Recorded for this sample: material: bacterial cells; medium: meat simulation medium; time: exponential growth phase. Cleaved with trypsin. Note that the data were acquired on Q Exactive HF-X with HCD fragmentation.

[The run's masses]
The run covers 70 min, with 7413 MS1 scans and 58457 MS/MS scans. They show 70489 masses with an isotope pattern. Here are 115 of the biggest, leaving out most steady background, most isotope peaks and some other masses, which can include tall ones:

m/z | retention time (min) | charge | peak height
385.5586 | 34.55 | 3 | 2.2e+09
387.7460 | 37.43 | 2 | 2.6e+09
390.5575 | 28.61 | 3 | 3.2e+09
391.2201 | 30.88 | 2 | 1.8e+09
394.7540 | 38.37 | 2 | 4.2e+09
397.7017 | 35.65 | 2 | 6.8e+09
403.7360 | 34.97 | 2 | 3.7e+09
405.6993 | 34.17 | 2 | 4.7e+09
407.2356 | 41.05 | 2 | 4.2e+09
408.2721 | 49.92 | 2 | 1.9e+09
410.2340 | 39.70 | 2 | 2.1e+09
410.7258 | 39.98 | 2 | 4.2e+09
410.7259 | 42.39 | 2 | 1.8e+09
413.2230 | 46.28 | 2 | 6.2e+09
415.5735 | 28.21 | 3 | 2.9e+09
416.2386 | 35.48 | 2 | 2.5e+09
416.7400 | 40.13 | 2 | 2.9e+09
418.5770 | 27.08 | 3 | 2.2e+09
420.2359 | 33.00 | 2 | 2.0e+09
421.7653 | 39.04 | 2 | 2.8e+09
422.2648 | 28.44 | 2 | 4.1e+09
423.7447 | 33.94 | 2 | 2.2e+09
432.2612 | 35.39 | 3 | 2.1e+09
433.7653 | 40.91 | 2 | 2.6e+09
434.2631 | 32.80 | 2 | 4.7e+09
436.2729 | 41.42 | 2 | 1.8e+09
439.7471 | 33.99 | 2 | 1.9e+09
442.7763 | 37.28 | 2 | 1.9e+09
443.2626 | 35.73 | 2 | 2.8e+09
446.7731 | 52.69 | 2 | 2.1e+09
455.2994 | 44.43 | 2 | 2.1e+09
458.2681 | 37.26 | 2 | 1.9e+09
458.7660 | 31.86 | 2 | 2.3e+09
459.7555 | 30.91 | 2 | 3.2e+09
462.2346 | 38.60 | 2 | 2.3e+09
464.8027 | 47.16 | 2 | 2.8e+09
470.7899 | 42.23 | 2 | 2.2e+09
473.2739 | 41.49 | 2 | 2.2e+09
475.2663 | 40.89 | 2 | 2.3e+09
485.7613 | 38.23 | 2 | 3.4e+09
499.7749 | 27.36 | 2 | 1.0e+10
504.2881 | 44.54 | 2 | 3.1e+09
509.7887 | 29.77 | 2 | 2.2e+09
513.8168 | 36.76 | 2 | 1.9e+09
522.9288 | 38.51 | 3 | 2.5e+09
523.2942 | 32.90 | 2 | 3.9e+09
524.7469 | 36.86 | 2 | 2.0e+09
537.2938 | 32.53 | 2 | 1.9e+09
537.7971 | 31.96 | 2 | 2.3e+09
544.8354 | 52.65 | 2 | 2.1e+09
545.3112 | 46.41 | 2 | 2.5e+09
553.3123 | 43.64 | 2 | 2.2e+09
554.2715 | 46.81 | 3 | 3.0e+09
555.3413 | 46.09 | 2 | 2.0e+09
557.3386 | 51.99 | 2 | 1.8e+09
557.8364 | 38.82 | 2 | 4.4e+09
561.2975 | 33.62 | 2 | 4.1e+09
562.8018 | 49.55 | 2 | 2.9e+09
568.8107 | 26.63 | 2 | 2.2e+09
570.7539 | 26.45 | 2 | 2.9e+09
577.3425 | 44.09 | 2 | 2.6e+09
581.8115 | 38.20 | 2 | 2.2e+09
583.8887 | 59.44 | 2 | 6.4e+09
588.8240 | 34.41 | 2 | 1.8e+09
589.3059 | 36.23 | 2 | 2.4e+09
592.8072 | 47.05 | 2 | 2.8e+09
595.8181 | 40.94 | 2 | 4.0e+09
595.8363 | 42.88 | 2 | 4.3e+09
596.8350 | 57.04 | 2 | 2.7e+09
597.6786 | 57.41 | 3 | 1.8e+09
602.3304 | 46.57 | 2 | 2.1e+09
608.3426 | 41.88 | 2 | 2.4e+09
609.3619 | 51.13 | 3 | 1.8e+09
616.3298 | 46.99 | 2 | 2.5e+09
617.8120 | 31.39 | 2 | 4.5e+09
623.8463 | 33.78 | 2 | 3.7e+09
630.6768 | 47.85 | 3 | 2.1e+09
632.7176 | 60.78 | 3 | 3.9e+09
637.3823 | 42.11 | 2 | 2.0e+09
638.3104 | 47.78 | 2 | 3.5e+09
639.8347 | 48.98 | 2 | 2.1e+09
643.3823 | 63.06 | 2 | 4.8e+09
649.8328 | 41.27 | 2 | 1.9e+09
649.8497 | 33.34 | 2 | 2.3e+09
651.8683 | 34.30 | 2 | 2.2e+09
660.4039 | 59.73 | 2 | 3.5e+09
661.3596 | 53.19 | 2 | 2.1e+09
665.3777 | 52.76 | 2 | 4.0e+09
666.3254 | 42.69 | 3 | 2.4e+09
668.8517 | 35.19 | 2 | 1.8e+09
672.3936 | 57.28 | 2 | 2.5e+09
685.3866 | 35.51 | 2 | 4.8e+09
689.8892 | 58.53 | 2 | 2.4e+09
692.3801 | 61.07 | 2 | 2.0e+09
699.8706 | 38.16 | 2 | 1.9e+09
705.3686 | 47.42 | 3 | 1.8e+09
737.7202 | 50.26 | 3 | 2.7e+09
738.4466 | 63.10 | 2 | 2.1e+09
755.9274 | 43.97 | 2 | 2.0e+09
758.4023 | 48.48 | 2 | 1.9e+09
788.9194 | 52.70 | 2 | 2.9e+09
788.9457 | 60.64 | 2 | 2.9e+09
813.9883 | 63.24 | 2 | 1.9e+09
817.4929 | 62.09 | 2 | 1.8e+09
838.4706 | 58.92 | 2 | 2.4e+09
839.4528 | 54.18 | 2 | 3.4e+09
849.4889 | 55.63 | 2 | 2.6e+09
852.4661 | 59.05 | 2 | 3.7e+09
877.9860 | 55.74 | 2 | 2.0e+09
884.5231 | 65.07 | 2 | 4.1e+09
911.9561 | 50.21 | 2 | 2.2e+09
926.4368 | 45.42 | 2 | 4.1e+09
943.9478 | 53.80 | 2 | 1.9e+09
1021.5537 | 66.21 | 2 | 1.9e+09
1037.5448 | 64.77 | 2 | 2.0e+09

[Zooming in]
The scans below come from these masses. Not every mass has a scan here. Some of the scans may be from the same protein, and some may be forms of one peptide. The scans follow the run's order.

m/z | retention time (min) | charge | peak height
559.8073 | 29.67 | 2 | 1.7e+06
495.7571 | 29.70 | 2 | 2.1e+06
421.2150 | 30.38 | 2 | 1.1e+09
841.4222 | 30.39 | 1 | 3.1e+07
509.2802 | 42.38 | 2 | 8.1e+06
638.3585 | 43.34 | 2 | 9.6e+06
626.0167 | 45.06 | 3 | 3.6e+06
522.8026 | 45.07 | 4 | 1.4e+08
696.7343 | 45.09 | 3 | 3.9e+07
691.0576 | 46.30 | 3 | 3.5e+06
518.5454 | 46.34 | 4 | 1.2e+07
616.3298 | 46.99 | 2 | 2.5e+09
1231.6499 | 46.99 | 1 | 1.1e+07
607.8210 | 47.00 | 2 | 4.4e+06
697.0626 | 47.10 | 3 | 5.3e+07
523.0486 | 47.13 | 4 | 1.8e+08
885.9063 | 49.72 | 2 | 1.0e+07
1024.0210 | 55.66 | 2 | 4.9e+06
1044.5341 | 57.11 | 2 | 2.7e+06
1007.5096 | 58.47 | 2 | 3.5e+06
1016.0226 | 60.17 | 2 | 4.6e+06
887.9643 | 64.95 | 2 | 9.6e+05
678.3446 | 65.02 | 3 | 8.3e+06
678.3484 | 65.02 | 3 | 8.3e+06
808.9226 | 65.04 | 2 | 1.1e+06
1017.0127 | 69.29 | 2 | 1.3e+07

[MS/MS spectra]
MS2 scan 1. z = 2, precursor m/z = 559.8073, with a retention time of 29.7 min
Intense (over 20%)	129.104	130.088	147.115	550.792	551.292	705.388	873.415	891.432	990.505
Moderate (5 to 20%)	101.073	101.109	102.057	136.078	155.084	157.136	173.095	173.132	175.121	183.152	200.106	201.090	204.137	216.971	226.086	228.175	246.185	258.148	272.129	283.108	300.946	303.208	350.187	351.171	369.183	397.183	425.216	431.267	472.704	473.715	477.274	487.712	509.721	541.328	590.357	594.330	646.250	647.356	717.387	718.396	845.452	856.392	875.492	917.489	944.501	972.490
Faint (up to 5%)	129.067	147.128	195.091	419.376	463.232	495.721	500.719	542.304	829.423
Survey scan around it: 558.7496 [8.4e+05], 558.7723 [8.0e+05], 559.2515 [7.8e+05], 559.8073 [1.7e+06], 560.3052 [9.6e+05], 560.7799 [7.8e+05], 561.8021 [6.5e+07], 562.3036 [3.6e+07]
Interpreted peaks: {"GA-CO internal": 101.073, "a1": 101.109, "immonium E": 102.057, "GA internal": 129.067, "y1-H2O": 129.104, "y1-NH3": 130.088, "immonium Y": 136.078, "y1": 147.115, "EA-CO internal": 173.095, "EA internal": 201.090, "b2": 228.175, "y2": 246.185, "y3": 303.208, "y5": 431.267, "parent-H2O^2": 550.792, "parent-NH3^2": 551.292, "y6": 594.330, "b9-NH3": 856.392, "b9": 873.415, "y9": 891.432, "a10": 944.501, "b10": 972.490, "y10": 990.505}
Matches: {"KVD[-18.0106]EAYGAGVK": "55%", "KVDE[-18.0106]AYGAGVK": "25%", "another sequence or form": "20%"}

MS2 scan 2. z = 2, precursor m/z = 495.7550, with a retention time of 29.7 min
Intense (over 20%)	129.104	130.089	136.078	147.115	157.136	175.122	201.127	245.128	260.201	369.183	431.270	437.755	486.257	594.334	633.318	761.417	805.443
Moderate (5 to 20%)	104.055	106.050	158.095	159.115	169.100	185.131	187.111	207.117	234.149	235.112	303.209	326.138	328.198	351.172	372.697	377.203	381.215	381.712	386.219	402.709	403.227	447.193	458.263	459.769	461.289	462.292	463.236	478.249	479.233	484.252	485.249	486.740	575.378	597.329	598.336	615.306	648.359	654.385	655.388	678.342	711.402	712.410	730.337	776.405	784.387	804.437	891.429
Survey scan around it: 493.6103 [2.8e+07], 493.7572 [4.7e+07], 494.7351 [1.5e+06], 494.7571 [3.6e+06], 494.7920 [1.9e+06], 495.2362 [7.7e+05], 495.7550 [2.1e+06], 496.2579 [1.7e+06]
Interpreted peaks: {"y1-H2O": 129.104, "y1-NH3": 130.089, "immonium Y": 136.078, "y1": 147.115, "a2": 187.111, "y3": 303.209, "b3": 326.138, "y5": 431.270, "parent-H2O^2": 486.740, "y6": 594.334, "y8": 776.405, "y9": 891.429}
Matches: {"VDE[-18.0106]AYGAGVK": "60%", "VD[-18.0106]EAYGAGVK": "30%"}

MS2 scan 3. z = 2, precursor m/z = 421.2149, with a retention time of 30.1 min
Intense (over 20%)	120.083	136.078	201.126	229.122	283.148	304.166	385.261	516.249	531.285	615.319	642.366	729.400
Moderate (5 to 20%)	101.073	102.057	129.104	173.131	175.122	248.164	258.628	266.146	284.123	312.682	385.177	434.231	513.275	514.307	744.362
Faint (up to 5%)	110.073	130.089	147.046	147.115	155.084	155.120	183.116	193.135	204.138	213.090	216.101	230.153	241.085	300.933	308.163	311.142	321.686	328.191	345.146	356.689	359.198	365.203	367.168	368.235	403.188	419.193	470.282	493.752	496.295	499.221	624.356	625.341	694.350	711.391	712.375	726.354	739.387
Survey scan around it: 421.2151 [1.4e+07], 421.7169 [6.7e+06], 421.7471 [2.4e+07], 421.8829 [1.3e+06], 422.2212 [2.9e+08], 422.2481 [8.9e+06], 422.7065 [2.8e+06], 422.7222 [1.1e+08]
Interpreted peaks: {"immonium E": 102.057, "immonium F": 120.083, "y1-H2O": 129.104, "y1-NH3": 130.089, "immonium Y": 136.078, "y1": 147.115, "y2-H2O": 230.153, "y2": 248.164, "y5^2": 266.146, "a2": 283.148, "b2": 311.142, "y3-H2O": 359.198, "PGET internal": 385.177, "y4": 434.231, "y5-H2O": 513.275, "y5": 531.285, "y6": 694.350}
Matches: {"FYPGETK": "98%"}
Looks chimeric with: LSQEPLR, charge 2, m/z 421.75; its peaks: y1 175.122, b2 201.126, y3 385.261, y4 514.307, y5 642.366, y6 729.400

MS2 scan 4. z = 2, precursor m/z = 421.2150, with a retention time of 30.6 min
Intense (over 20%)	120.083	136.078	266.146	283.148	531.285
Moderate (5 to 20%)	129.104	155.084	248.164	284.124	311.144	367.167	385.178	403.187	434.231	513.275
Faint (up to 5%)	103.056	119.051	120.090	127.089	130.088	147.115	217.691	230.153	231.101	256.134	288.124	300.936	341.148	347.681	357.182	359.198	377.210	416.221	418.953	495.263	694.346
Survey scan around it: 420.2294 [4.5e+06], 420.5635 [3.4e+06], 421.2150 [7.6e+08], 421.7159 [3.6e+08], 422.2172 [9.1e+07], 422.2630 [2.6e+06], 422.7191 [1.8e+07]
The same precursor as scan 3 and at about the same time. The peaks in common include that scan's b2, y1, y2, y4, y5, y5^2 and y6.
Interpreted peaks: {"immonium F": 120.083, "PG-CO internal": 127.089, "y1-H2O": 129.104, "y1-NH3": 130.088, "immonium Y": 136.078, "y1": 147.115, "PG internal": 155.084, "y2-H2O": 230.153, "ET internal": 231.101, "y2": 248.164, "y5^2": 266.146, "a2": 283.148, "GET internal": 288.124, "b2": 311.144, "y6^2": 347.681, "y3-H2O": 359.198, "y3": 377.210, "PGET internal": 385.178, "y4-H2O": 416.221, "y4": 434.231, "y5-H2O": 513.275, "y5": 531.285, "y6": 694.346}
Matches: {"FYPGETK": "99%"}

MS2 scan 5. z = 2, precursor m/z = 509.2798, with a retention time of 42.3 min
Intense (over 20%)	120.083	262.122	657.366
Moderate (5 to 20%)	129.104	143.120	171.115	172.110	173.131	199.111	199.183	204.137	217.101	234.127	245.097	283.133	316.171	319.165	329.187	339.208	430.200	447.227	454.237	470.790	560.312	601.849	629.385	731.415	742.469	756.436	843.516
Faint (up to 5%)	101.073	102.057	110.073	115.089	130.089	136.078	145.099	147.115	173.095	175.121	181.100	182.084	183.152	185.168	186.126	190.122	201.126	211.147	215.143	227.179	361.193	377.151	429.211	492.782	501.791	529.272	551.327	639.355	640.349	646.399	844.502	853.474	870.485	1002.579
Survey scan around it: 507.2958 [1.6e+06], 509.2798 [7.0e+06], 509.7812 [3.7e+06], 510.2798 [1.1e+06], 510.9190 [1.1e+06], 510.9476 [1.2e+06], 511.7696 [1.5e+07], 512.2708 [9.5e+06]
Interpreted peaks: {"immonium Q": 101.073, "immonium F": 120.083, "y1-H2O": 129.104, "y1-NH3": 130.089, "y1": 147.115, "PL-CO internal": 183.152, "y2-H2O": 186.126, "y2": 204.137, "PL internal": 211.147, "a2": 234.127, "b2-NH3": 245.097, "b2": 262.122, "y3": 319.165, "y6^2": 329.187, "PLQ internal": 339.208, "b3": 361.193, "y4-H2O": 429.211, "y4-NH3": 430.200, "y4": 447.227, "PLQD internal": 454.237, "y5": 560.312, "y6-H2O": 639.355, "y6": 657.366, "y7": 756.436, "y8": 870.485}
Matches: {"FNVPLQDGK": "99%"}

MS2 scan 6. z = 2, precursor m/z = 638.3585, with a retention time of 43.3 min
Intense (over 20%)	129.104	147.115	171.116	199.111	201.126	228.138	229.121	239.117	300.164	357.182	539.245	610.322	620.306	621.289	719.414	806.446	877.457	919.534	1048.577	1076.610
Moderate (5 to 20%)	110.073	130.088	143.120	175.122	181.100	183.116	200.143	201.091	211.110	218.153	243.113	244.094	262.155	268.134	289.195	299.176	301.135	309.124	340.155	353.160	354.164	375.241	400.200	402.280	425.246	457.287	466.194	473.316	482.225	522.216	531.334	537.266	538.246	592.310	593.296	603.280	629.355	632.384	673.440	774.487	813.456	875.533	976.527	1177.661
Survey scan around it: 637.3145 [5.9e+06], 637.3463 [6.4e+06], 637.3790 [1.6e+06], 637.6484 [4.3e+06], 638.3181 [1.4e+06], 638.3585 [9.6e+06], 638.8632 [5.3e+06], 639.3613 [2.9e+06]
Interpreted peaks: {"y1": 175.122, "a2": 200.143, "b2-NH3": 211.110, "b2": 228.138, "y2": 262.155, "b3-NH3": 340.155, "b3": 357.182, "y3": 375.241, "y4-NH3": 457.287, "y5": 531.334, "parent-H2O^2": 629.355, "y6": 632.384, "y7": 719.414, "y8": 806.446, "y9": 919.534, "y10": 1048.577}
Matches: {"LNELSSTGVLSR": "99%"}

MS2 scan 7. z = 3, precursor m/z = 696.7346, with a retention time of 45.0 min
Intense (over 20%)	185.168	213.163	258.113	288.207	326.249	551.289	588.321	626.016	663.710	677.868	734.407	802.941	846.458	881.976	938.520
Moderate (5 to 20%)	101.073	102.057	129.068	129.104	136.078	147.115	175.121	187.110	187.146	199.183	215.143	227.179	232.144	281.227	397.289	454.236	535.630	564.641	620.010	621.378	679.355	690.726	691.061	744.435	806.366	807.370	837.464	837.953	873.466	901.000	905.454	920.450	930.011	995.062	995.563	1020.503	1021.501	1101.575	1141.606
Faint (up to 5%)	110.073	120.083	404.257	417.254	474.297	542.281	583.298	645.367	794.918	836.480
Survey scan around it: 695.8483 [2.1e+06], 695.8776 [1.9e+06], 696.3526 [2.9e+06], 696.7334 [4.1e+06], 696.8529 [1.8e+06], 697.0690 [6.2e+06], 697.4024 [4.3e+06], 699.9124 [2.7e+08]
Interpreted peaks: {"immonium E": 102.057, "immonium H": 110.073, "y1": 175.121, "a2": 185.168, "LL-CO internal": 199.183, "b2": 213.163, "LL internal": 227.179, "y2": 288.207, "b3": 326.249, "b4": 397.289, "y3": 417.254, "b9^2": 474.297, "y16^3": 588.321, "b6": 621.378, "y17^3": 626.016, "y5": 645.367, "y18^3": 663.710, "y12^2": 677.868, "parent-H2O^3": 690.726, "parent-NH3^3": 691.061, "y13^2": 734.407, "y6": 744.435, "y14^2": 802.941, "b16^2": 836.480, "y15^2": 846.458, "y16^2": 881.976, "b17^2": 901.000, "y17-NH3^2": 930.011, "y17^2": 938.520, "y18^2": 995.062, "y18^2 isotope": 995.563, "y10": 1141.606}
Matches: {"VLLASHLGRPNGEVVEELR": "99%"}

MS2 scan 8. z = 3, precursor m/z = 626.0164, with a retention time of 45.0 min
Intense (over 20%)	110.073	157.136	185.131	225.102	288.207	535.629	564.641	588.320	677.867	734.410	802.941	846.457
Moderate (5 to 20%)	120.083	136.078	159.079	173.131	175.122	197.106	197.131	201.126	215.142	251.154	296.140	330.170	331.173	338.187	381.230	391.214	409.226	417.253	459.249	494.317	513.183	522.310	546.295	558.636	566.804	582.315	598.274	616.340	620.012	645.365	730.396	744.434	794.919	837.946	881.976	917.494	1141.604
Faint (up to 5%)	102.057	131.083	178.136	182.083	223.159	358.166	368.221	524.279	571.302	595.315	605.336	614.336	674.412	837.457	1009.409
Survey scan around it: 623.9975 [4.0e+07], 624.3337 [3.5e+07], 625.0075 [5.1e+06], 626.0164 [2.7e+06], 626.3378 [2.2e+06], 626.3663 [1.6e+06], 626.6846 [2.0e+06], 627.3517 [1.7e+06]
Compared with scan 7, the neutral mass is about 212.15 Da lighter. The two peak together, so the shorter may have broken off the longer in the ion source. The peaks in common include that scan's y6, y10, y12^2, y13^2, y14^2, y15^2, y16^2 and y16^3. Moved by the same mass, divided by the ion's charge: scan 7's b4 to 185.131 (b2 here), b6 to 409.226 (b4 here), b9^2 to 368.221 (b7^2 here), b16^2 to 730.396 (b14^2 here), b17^2 to 794.919 (b15^2 here).
Interpreted peaks: {"immonium E": 102.057, "immonium H": 110.073, "AS-CO internal": 131.083, "a2": 157.136, "AS internal": 159.079, "y1": 175.122, "b2": 185.131, "SH-CO internal": 197.106, "HL-CO internal": 223.159, "SH internal": 225.102, "HL internal": 251.154, "y2": 288.207, "ASH internal": 296.140, "SHL internal": 338.187, "VEE internal": 358.166, "b7^2": 368.221, "a4": 381.230, "b4-H2O": 391.214, "b4": 409.226, "y3": 417.253, "a5": 494.317, "b5": 522.310, "y14^3": 535.629, "y4": 546.295, "y15^3": 564.641, "b11^2": 566.804, "y10^2": 571.302, "y16^3": 588.320, "b12^2": 616.340, "parent-H2O^3": 620.012, "y5": 645.365, "y12^2": 677.867, "b14^2": 730.396, "y13^2": 734.410, "y6": 744.434, "b15^2": 794.919, "y14^2": 802.941, "y15-H2O^2": 837.457, "y15-NH3^2": 837.946, "y15^2": 846.457, "y16^2": 881.976, "y10": 1141.604}
Matches: {"LASHLGRPNGEVVEELR": "99%"}

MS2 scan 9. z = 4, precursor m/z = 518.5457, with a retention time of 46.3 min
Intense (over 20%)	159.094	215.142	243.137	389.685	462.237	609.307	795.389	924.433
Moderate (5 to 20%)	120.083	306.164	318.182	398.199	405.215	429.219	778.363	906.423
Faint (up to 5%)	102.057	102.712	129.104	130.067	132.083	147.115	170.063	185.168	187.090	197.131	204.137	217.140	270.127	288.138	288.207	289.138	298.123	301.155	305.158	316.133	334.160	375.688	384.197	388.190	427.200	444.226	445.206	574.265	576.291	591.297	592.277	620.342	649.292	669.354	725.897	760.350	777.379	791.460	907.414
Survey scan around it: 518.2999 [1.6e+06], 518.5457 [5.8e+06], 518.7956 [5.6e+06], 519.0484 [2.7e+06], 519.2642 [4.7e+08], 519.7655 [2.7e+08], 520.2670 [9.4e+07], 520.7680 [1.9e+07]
Interpreted peaks: -
Matches: no reliable match

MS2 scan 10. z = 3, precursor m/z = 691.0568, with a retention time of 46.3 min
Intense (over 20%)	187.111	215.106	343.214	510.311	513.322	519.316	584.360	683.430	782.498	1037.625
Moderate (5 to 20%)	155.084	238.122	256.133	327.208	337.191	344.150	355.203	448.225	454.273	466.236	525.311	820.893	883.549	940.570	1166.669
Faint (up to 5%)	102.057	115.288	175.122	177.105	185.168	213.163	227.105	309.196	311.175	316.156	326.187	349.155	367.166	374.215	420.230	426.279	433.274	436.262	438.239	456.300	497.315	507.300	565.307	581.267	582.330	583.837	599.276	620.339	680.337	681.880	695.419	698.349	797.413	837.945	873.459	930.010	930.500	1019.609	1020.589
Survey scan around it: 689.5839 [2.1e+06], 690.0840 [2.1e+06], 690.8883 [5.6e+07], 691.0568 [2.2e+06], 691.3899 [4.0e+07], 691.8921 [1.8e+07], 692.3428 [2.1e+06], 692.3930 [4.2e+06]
Interpreted peaks: -
Matches: no peptide assigned

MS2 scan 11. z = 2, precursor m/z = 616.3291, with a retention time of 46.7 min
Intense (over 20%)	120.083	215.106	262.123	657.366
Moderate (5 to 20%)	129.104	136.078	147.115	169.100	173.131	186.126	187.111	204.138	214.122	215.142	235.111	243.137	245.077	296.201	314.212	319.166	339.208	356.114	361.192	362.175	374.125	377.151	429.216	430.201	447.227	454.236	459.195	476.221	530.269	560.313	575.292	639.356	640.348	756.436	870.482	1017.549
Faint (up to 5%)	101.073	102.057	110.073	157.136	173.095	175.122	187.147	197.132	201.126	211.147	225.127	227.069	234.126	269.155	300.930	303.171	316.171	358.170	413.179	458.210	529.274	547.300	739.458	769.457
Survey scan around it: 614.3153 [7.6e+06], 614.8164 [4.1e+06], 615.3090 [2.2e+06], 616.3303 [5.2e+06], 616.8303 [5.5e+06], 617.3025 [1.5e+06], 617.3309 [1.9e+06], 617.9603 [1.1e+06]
Compared with scan 5, the neutral mass is about 214.10 Da heavier. Shared peaks include that scan's y1, y2, y3, y4, y5, y6, y7 and y8. Shifted by that mass: that scan's b2 to 476.221 (b4 here), b3 to 575.292 (b5 here).
Interpreted peaks: {"immonium Q": 101.073, "immonium F": 120.083, "y1-H2O": 129.104, "y1": 147.115, "y2-H2O": 186.126, "a2": 187.111, "VP internal": 197.132, "y2": 204.138, "PL internal": 211.147, "NV internal": 214.122, "b2": 215.106, "FN-CO internal": 234.126, "FN internal": 262.123, "y3": 319.166, "PLQ internal": 339.208, "FNV internal": 361.192, "b3": 362.175, "DFN internal": 377.151, "y4-H2O": 429.216, "y4-NH3": 430.201, "y4": 447.227, "PLQD internal": 454.236, "b4-H2O": 458.210, "b4-NH3": 459.195, "b4": 476.221, "a5": 547.300, "y5": 560.313, "b5": 575.292, "y6-H2O": 639.356, "y6": 657.366, "y7": 756.436, "y8": 870.482, "y9": 1017.549}
Matches: {"VDFNVPLQDGK": "99%"}

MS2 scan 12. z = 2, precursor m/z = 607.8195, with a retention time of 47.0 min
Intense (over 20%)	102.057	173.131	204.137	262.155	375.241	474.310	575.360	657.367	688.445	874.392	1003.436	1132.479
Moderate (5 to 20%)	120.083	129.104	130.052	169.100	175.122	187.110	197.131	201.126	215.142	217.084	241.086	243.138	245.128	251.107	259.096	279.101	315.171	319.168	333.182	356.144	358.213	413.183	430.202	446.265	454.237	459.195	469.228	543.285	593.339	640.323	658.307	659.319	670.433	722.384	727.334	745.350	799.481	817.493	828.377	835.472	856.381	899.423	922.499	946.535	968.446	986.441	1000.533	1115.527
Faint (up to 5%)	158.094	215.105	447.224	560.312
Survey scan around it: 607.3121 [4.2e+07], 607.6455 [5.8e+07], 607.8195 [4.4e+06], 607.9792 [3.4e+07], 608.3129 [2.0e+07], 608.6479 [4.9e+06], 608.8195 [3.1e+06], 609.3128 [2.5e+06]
Interpreted peaks: {"immonium F": 120.083, "y1-H2O": 129.104, "a2": 187.110, "y2": 204.137, "b2": 215.105, "y3": 319.168, "y4-NH3": 430.202, "y4": 447.224, "b4": 459.195, "y5-NH3": 543.285, "y5": 560.312, "y6": 657.367, "y9": 1000.533}
Matches: {"VDFN[-17.0265]VPLQDGK": "40%", "another sequence or form": "60%"}

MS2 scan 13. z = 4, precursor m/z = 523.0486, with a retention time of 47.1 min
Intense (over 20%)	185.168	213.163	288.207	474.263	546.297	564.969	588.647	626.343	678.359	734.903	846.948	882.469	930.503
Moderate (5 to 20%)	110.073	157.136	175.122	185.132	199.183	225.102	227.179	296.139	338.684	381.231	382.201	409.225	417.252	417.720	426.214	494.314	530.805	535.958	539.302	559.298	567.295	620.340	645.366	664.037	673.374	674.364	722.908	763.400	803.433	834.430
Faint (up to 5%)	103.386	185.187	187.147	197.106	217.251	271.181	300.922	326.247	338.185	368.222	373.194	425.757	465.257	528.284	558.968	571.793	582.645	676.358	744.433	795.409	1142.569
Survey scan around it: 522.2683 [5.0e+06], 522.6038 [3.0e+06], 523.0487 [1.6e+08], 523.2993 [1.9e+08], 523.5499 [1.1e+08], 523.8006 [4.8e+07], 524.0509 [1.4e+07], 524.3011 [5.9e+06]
Compared with scan 7, this peptide measures about 0.98 Da heavier. The peaks in common include scan 7's b2, b3, y1, y2, y3, y5 and y6. Moved by the same mass, divided by the ion's charge: that scan's y12^2 to 678.359, y13^2 to 734.903, y14^2 to 803.433, y15^2 to 846.948, y16^2 to 882.469.
Interpreted peaks: {"immonium H": 110.073, "LA-CO internal": 157.136, "y1": 175.122, "LA internal": 185.132, "a2": 185.168, "SH-CO internal": 197.106, "LL-CO internal": 199.183, "b2": 213.163, "SH internal": 225.102, "LL internal": 227.179, "y2-NH3": 271.181, "y2": 288.207, "ASH internal": 296.139, "b3": 326.247, "SHL internal": 338.185, "LASH internal": 409.225, "y3": 417.252, "GRPN[+0.9840] internal": 426.214, "y4-H2O": 528.284, "y14^3": 535.958, "y4": 546.297, "y15^3": 564.969, "y10^2": 571.793, "y16^3": 588.647, "y17^3": 626.343, "y5": 645.366, "y18^3": 664.037, "b13^2": 673.374, "y12^2": 678.359, "b14^2": 722.908, "y13^2": 734.903, "y6": 744.433, "y14^2": 803.433, "y15^2": 846.948, "y16^2": 882.469, "y8": 930.503}
Matches: {"VLLASHLGRPN[+0.9840]GEVVEELR": "98%"}

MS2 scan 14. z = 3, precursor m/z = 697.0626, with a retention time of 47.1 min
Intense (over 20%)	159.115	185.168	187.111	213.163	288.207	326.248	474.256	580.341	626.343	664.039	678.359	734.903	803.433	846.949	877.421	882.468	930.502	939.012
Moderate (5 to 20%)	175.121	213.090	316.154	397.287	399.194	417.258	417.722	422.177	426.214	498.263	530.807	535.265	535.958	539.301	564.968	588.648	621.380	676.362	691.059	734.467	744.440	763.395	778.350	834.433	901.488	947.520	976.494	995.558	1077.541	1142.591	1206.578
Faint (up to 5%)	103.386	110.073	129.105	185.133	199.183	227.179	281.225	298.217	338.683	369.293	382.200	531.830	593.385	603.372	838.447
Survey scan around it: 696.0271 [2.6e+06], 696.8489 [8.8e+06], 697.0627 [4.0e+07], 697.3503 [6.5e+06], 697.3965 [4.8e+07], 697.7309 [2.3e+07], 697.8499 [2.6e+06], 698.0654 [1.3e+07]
Same neutral mass as scan 13, in a different charge state and at about the same time. Recurring here: scan 13's y12^2, y13^2, y14^2, y15^2, y16^2, y16^3, y17^3 and y18^3.
Interpreted peaks: {"immonium H": 110.073, "y1": 175.121, "LA internal": 185.133, "a2": 185.168, "LL-CO internal": 199.183, "PN[+0.9840] internal": 213.090, "b2": 213.163, "LL internal": 227.179, "y2": 288.207, "LLA internal": 298.217, "b3": 326.248, "a4": 369.293, "b4": 397.287, "GRPN[+0.9840] internal": 426.214, "b11^2": 580.341, "y16^3": 588.648, "a6": 593.385, "b6-H2O": 603.372, "b6": 621.380, "y17^3": 626.343, "y18^3": 664.039, "y12^2": 678.359, "parent-H2O^3": 691.059, "b7": 734.467, "y13^2": 734.903, "y6": 744.440, "y14^2": 803.433, "y15^2": 846.949, "y16^2": 882.468, "b17^2": 901.488, "y8": 930.502, "y17^2": 939.012, "y18^2": 995.558, "y10": 1142.591}
Matches: {"VLLASHLGRPN[+0.9840]GEVVEELR": "98%"}

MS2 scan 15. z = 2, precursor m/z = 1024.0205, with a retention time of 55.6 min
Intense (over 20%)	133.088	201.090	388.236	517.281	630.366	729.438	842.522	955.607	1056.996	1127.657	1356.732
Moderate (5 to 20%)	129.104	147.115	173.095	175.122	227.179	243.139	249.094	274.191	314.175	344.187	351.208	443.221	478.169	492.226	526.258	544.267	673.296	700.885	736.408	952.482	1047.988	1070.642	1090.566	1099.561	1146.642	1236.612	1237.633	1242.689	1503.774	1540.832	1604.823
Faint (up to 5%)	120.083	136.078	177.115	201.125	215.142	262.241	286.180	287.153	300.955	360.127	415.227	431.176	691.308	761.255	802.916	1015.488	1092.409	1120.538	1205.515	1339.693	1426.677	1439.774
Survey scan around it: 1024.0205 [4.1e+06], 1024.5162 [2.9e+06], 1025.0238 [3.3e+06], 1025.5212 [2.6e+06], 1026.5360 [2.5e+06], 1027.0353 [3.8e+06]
Interpreted peaks: {"a2": 173.095, "y1": 175.122, "b2": 201.090, "EI-CO internal": 215.142, "IL internal": 227.179, "EI internal": 243.139, "TM[+15.9949] internal": 249.094, "y2": 274.191, "a3": 286.180, "b3": 314.175, "IET internal": 344.187, "y3": 388.236, "a4": 415.227, "b4": 443.221, "TM[+15.9949]ND internal": 478.169, "y4": 517.281, "b5-H2O": 526.258, "b5": 544.267, "y5": 630.366, "b6-H2O": 673.296, "b6": 691.308, "y6": 729.438, "y14^2": 802.916, "y7": 842.522, "y8": 955.607, "y9": 1070.642, "y10": 1127.657, "b11": 1205.515, "y11": 1242.689, "y12": 1356.732, "y13-CH4SO": 1439.774, "y13": 1503.774, "y14": 1604.823}
Matches: {"AEIETM[+15.9949]NDGDILVLENVR": "99%"}

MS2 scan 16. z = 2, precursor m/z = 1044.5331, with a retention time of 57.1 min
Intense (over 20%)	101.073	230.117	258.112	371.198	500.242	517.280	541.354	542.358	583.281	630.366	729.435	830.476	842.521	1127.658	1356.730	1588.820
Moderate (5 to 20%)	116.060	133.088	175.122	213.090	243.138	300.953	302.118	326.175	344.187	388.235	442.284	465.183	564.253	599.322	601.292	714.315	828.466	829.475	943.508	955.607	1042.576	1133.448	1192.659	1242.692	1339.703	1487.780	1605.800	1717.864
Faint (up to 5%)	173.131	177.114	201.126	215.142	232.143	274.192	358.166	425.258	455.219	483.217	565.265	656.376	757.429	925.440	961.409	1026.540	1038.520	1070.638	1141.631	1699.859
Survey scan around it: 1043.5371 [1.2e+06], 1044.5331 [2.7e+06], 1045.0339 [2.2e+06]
Against scan 15, the neutral mass is about 41.03 Da heavier. Recurring here: scan 15's y5, y6, y7, y8, y9, y10, y11 and y12.
Interpreted peaks: {"a1": 101.073, "y1": 175.122, "EI-CO internal": 215.142, "a2": 230.117, "EI internal": 243.138, "b2": 258.112, "y2": 274.192, "IET-H2O internal": 326.175, "IET internal": 344.187, "b3": 371.198, "y3": 388.235, "b4": 500.242, "y4": 517.280, "b5-H2O": 583.281, "b5": 601.292, "y5": 630.366, "y6": 729.435, "y7": 842.521, "y8": 955.607, "b8": 961.409, "y9": 1070.638, "y10": 1127.658, "b10": 1133.448, "y11": 1242.692, "y12-NH3": 1339.703, "y12": 1356.730, "y13": 1487.780, "y14": 1588.820, "y15-H2O": 1699.859, "y15": 1717.864}
Matches: {"[+57.0215]-AEIETMNDGDILVLENVR": "75%", "another sequence or form": "25%"}

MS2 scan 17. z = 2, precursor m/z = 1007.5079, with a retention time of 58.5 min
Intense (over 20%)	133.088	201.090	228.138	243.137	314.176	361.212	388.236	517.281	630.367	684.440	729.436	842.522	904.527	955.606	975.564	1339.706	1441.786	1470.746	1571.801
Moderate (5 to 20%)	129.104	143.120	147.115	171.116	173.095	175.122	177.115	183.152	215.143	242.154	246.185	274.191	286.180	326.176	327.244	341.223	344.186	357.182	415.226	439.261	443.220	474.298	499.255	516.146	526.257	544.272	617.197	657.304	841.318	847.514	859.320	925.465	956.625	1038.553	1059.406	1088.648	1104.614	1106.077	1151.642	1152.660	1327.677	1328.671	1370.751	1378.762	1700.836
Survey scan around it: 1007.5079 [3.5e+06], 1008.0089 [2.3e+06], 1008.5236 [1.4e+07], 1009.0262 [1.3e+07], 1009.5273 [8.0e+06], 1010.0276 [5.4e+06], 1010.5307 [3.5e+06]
Relative to scan 15, this peptide measures about 33.03 Da lighter. The peaks in common include that scan's y1, y2, y3, y4, y5, y6, y7 and y8. Shifted by that mass: that scan's y13 to 1470.746, y14 to 1571.801.
Interpreted peaks: {"a2": 173.095, "y1": 175.122, "b2": 201.090, "EI-CO internal": 215.143, "EI internal": 243.137, "y2": 274.191, "a3": 286.180, "b3": 314.176, "IET-H2O internal": 326.176, "IET internal": 344.186, "LEN internal": 357.182, "y3": 388.236, "a4": 415.226, "b4": 443.220, "y4": 517.281, "b5-H2O": 526.257, "b5": 544.272, "y5": 630.367, "b6-H2O": 657.304, "y6": 729.436, "y7": 842.522, "y8": 955.606, "b10": 1059.406, "y12": 1339.706, "y13": 1470.746, "y14": 1571.801, "y15": 1700.836}
Matches: {"AEIETMN[-17.0265]DGDILVLENVR": "70%", "another sequence or form": "30%"}

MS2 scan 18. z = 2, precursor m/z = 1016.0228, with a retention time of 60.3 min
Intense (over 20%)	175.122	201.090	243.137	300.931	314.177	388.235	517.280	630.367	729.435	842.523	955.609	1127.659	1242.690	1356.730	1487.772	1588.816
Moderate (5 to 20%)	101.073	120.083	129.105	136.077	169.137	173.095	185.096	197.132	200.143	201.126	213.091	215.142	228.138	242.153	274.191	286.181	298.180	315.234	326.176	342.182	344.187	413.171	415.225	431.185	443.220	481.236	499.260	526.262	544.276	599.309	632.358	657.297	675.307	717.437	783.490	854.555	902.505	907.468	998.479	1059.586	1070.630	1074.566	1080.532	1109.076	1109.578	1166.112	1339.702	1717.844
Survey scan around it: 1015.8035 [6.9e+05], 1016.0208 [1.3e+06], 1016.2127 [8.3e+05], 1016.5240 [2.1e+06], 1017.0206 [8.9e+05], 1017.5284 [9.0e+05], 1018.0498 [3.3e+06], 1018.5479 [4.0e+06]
Relative to scan 15, this peptide measures about 16.00 Da lighter. Shared peaks include scan 15's y5, y6, y7, y8, y9, y10, y11 and y12. Shifted by that mass: that scan's b6 to 675.307, y13 to 1487.772, y14 to 1588.816.
Interpreted peaks: {"a2": 173.095, "y1": 175.122, "b2": 201.090, "EI-CO internal": 215.142, "EI internal": 243.137, "y2": 274.191, "a3": 286.181, "b3": 314.177, "IET-H2O internal": 326.176, "IET internal": 344.187, "y3": 388.235, "a4": 415.225, "b4": 443.220, "y4": 517.280, "b5-H2O": 526.262, "b5": 544.276, "y5": 630.367, "b6-H2O": 657.297, "b6": 675.307, "y6": 729.435, "y7": 842.523, "y16-NH3^2": 907.468, "y8": 955.609, "y9": 1070.630, "y10": 1127.659, "y11": 1242.690, "y12-NH3": 1339.702, "y12": 1356.730, "y13": 1487.772, "y14": 1588.816, "y15": 1717.844}
Matches: {"AEIETMNDGDILVLENVR": "99%"}

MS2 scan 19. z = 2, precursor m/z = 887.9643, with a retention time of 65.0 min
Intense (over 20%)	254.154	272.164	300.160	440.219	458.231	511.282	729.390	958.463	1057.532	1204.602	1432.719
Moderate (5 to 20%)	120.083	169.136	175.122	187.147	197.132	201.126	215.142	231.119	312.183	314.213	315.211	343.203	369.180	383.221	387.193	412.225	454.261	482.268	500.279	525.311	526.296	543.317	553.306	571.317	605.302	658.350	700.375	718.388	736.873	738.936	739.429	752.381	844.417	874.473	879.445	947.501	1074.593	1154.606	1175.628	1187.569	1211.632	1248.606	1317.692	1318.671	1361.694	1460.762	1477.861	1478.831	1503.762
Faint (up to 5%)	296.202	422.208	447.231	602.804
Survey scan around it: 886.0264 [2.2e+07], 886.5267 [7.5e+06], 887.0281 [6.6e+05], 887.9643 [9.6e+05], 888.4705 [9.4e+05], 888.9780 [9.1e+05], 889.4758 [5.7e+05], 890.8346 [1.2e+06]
Interpreted peaks: {"immonium F": 120.083, "y1": 175.122, "SL internal": 201.126, "b3-H2O": 254.154, "b3": 272.164, "LAD internal": 300.160, "y2": 312.183, "b4": 343.203, "y3": 383.221, "SLAD internal": 387.193, "b5-H2O": 440.219, "ADIF internal": 447.231, "y4": 454.261, "b5": 458.231, "y5": 511.282, "b6-H2O": 553.306, "b6": 571.317, "y11^2": 602.804, "y6": 658.350, "b7-H2O": 700.375, "b7": 718.388, "y7": 729.390, "y14^2": 752.381, "y8": 844.417, "parent-NH3^2": 879.445, "y9": 958.463, "y10": 1057.532, "y11-NH3": 1187.569, "y11": 1204.602, "y12": 1317.692, "y13": 1432.719, "y14": 1503.762}
Matches: {"ASLADIFVNDAFGAAHR": "99%"}

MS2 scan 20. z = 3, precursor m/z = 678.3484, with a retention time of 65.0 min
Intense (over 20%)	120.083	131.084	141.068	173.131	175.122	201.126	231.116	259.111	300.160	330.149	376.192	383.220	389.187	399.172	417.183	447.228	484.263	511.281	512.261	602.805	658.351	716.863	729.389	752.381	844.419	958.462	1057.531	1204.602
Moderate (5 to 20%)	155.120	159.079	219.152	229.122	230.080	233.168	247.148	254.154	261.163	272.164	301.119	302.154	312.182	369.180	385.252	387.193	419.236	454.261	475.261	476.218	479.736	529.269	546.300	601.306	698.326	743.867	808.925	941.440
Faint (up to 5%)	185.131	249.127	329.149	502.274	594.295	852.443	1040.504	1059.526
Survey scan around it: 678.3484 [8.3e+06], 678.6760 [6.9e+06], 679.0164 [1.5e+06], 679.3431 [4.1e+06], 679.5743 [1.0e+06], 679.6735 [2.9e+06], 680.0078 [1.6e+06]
Compared with scan 19, this peptide measures about 258.11 Da heavier. Recurring here: that scan's y6, y7, y8, y9, y10, y11, y11^2 and y14^2. Moved by the same mass: scan 19's b4 to 601.306 (b6 here).
Interpreted peaks: {"immonium F": 120.083, "AS-CO internal": 131.084, "AS-H2O internal": 141.068, "AS internal": 159.079, "SL-CO internal": 173.131, "y1": 175.122, "LA internal": 185.131, "SL internal": 201.126, "FV-CO internal": 219.152, "DI internal": 229.122, "ND internal": 230.080, "a2": 231.116, "IF-CO internal": 233.168, "FV internal": 247.148, "ASL-H2O internal": 254.154, "b2": 259.111, "IF internal": 261.163, "ASL internal": 272.164, "LAD internal": 300.160, "NDA internal": 301.119, "a3": 302.154, "y2": 312.182, "VND internal": 329.149, "b3": 330.149, "DIF internal": 376.192, "y3": 383.220, "SLAD internal": 387.193, "a4": 389.187, "b4-H2O": 399.172, "b4": 417.183, "FASL internal": 419.236, "ADIF internal": 447.228, "y4": 454.261, "DIFV internal": 475.261, "FVND internal": 476.218, "y9^2": 479.736, "y5": 511.281, "b5-H2O": 512.261, "y10^2": 529.269, "y11-NH3^2": 594.295, "b6": 601.306, "y11^2": 602.805, "y6": 658.351, "b7-H2O": 698.326, "y13^2": 716.863, "y7": 729.389, "y14-NH3^2": 743.867, "y14^2": 752.381, "y15^2": 808.925, "y8": 844.419, "y16^2": 852.443, "y9-NH3": 941.440, "y9": 958.462, "y10-NH3": 1040.504, "y10": 1057.531, "y11": 1204.602}
Matches: {"[-18.0106]-EFASLADIFVNDAFGAAHR": "75%", "another sequence or form": "25%"}

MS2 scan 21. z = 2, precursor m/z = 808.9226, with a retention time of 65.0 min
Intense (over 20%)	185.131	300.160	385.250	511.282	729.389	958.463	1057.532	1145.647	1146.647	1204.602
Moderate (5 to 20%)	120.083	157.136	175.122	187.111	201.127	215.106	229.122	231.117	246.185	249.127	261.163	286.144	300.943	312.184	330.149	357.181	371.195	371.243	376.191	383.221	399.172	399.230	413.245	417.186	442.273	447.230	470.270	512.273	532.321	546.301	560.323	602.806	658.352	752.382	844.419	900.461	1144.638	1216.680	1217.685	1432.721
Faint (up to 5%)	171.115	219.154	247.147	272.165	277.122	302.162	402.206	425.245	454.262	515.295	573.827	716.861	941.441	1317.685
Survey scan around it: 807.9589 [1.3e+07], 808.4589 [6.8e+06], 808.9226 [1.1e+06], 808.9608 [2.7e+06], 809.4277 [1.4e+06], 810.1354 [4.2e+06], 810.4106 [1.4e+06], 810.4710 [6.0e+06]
Against scan 19, the neutral mass is about 158.08 Da lighter. Recurring here: scan 19's y8, y9, y10, y11, y11^2, y12, y13 and y14^2.
Interpreted peaks: {"immonium F": 120.083, "a2": 157.136, "y1": 175.122, "b2": 185.131, "DI-CO internal": 201.127, "FV-CO internal": 219.154, "DI internal": 229.122, "FV internal": 247.147, "IF internal": 261.163, "a3": 272.165, "b3": 300.160, "y2": 312.184, "DIF internal": 376.191, "y3": 383.221, "a4": 385.250, "b4": 413.245, "ADIF internal": 447.230, "y4": 454.262, "y5": 511.282, "y11^2": 602.806, "y6": 658.352, "y13^2": 716.861, "y7": 729.389, "y14^2": 752.382, "y8": 844.419, "y9-NH3": 941.441, "y9": 958.463, "y10": 1057.532, "y11": 1204.602, "y12": 1317.685, "y13": 1432.721}
Matches: {"LADIFVNDAFGAAHR": "99%"}

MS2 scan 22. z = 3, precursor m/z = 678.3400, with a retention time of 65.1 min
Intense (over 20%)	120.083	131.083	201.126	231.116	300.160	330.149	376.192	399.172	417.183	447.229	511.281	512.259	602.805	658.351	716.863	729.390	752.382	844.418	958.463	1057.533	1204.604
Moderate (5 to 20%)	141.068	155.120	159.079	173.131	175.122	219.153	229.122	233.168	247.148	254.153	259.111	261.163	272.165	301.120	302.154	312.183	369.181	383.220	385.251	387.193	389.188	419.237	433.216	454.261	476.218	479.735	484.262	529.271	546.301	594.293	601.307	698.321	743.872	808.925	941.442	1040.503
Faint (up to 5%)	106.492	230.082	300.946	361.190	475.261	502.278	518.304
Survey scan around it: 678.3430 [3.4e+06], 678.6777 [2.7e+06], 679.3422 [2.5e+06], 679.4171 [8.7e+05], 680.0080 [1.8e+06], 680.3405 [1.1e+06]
Against scan 19, the neutral mass is about 258.08 Da heavier. Recurring here: that scan's y6, y7, y8, y9, y10, y11, y11^2 and y14^2.
Interpreted peaks: {"immonium F": 120.083, "AS-CO internal": 131.083, "AS-H2O internal": 141.068, "AS internal": 159.079, "SL-CO internal": 173.131, "y1": 175.122, "SL internal": 201.126, "FV-CO internal": 219.153, "DI internal": 229.122, "ND internal": 230.082, "a2": 231.116, "IF-CO internal": 233.168, "FV internal": 247.148, "ASL-H2O internal": 254.153, "b2": 259.111, "IF internal": 261.163, "ASL internal": 272.165, "LAD internal": 300.160, "NDA internal": 301.120, "a3": 302.154, "y2": 312.183, "b3": 330.149, "FVN internal": 361.190, "DIF internal": 376.192, "y3": 383.220, "SLAD internal": 387.193, "a4": 389.188, "b4-H2O": 399.172, "b4": 417.183, "FASL internal": 419.237, "ADIF internal": 447.229, "y4": 454.261, "DIFV internal": 475.261, "FVND internal": 476.218, "y9^2": 479.735, "y5": 511.281, "b5-H2O": 512.259, "y10^2": 529.271, "y11-NH3^2": 594.293, "b6": 601.307, "y11^2": 602.805, "y6": 658.351, "b7-H2O": 698.321, "y13^2": 716.863, "y7": 729.390, "y14-NH3^2": 743.872, "y14^2": 752.382, "y15^2": 808.925, "y8": 844.418, "y9-NH3": 941.442, "y9": 958.463, "y10-NH3": 1040.503, "y10": 1057.533, "y11": 1204.604}
Matches: {"[-18.0106]-EFASLADIFVNDAFGAAHR": "75%", "another sequence or form": "25%"}

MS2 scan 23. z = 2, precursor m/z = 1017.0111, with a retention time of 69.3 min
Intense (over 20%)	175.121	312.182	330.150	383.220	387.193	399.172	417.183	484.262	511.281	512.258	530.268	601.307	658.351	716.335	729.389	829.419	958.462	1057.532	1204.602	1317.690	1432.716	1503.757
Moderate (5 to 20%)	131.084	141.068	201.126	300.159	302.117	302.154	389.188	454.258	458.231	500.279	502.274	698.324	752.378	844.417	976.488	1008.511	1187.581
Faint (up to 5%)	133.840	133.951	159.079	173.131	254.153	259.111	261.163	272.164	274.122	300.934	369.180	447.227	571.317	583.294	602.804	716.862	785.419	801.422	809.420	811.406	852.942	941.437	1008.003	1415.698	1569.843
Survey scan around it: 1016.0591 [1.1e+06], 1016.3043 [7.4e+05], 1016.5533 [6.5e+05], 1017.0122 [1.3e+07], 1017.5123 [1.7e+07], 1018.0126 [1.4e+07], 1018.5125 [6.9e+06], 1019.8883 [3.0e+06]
Relative to scan 19, this peptide measures about 258.09 Da heavier. Shared peaks include that scan's y9, y10, y11, y11^2, y12, y13, y14 and y14^2. Moved by the same mass: that scan's b3 to 530.268 (b5 here), b4 to 601.307 (b6 here), b5 to 716.335 (b7 here), b6 to 829.419 (b8 here), b7 to 976.488 (b9 here).
Interpreted peaks: {"AS-CO internal": 131.084, "AS-H2O internal": 141.068, "AS internal": 159.079, "SL-CO internal": 173.131, "y1": 175.121, "SL internal": 201.126, "ASL-H2O internal": 254.153, "b2": 259.111, "IF internal": 261.163, "ASL internal": 272.164, "LAD internal": 300.159, "a3": 302.154, "y2": 312.182, "b3": 330.150, "y3": 383.220, "SLAD internal": 387.193, "a4": 389.188, "b4-H2O": 399.172, "b4": 417.183, "ADIF internal": 447.227, "y4": 454.258, "a5": 502.274, "y5": 511.281, "b5-H2O": 512.258, "b5": 530.268, "b6-H2O": 583.294, "b6": 601.307, "y11^2": 602.804, "y6": 658.351, "b7-H2O": 698.324, "b7": 716.335, "y13^2": 716.862, "y7": 729.389, "y14^2": 752.378, "a8": 801.422, "b8-H2O": 811.406, "b8": 829.419, "y8": 844.417, "y9-NH3": 941.437, "y9": 958.462, "b9": 976.488, "parent-H2O^2": 1008.003, "parent-H2O^2 isotope": 1008.511, "y10": 1057.532, "y11-NH3": 1187.581, "y11": 1204.602, "y12": 1317.690, "y13-NH3": 1415.698, "y13": 1432.716, "y14": 1503.757}
Matches: {"[-18.0106]-EFASLADIFVNDAFGAAHR": "75%", "another sequence or form": "25%"}

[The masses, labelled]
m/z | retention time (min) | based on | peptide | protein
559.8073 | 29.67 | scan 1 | KVD[-18.0106]EAYGAGVK (uncertain) | pgk, if the peptide is right
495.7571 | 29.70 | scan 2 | VDE[-18.0106]AYGAGVK (site uncertain) | pgk
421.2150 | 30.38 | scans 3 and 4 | FYPGETK | pgk
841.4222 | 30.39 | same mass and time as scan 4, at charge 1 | FYPGETK | pgk
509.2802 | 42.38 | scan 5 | FNVPLQDGK | pgk
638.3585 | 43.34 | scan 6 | LNELSSTGVLSR | yubA
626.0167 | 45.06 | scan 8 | LASHLGRPNGEVVEELR | pgk
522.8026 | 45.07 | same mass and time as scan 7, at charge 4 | VLLASHLGRPNGEVVEELR | pgk
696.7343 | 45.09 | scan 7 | VLLASHLGRPNGEVVEELR | pgk
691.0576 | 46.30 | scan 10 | unknown | -
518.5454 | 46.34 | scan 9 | unknown | -
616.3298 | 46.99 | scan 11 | VDFNVPLQDGK | pgk
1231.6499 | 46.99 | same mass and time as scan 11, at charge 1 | VDFNVPLQDGK | pgk
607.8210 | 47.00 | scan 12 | VDFN[-17.0265]VPLQDGK (only a guess) | pgk, if the peptide is right
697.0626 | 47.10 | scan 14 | VLLASHLGRPN[+0.9840]GEVVEELR | pgk
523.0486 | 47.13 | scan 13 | VLLASHLGRPN[+0.9840]GEVVEELR | pgk
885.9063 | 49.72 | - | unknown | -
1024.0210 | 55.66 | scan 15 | AEIETM[+15.9949]NDGDILVLENVR | pgk
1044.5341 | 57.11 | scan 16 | [+57.0215]-AEIETMNDGDILVLENVR (uncertain) | pgk, if the peptide is right
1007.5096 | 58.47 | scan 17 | AEIETMN[-17.0265]DGDILVLENVR (uncertain) | pgk, if the peptide is right
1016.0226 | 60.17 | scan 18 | AEIETMNDGDILVLENVR | pgk
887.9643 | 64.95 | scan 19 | ASLADIFVNDAFGAAHR | pgk
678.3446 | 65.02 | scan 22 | [-18.0106]-EFASLADIFVNDAFGAAHR (uncertain) | pgk, if the peptide is right
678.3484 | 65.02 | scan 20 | [-18.0106]-EFASLADIFVNDAFGAAHR (uncertain) | pgk, if the peptide is right
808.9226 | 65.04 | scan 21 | LADIFVNDAFGAAHR | pgk
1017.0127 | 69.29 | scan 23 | [-18.0106]-EFASLADIFVNDAFGAAHR (uncertain) | pgk, if the peptide is right

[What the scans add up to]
- Scans 2, 3, 4, 5, 7, 8, 11, 13, 14, 15, 18, 19 and 21: 9 peptides of Phosphoglycerate kinase (pgk, A0A1D2KJJ8). These scans cover residues 20-30, 54-72, 91-125 and 135-151 of its 393 residues. Scans 1, 12, 16, 17, 20, 22 and 23 may belong here too.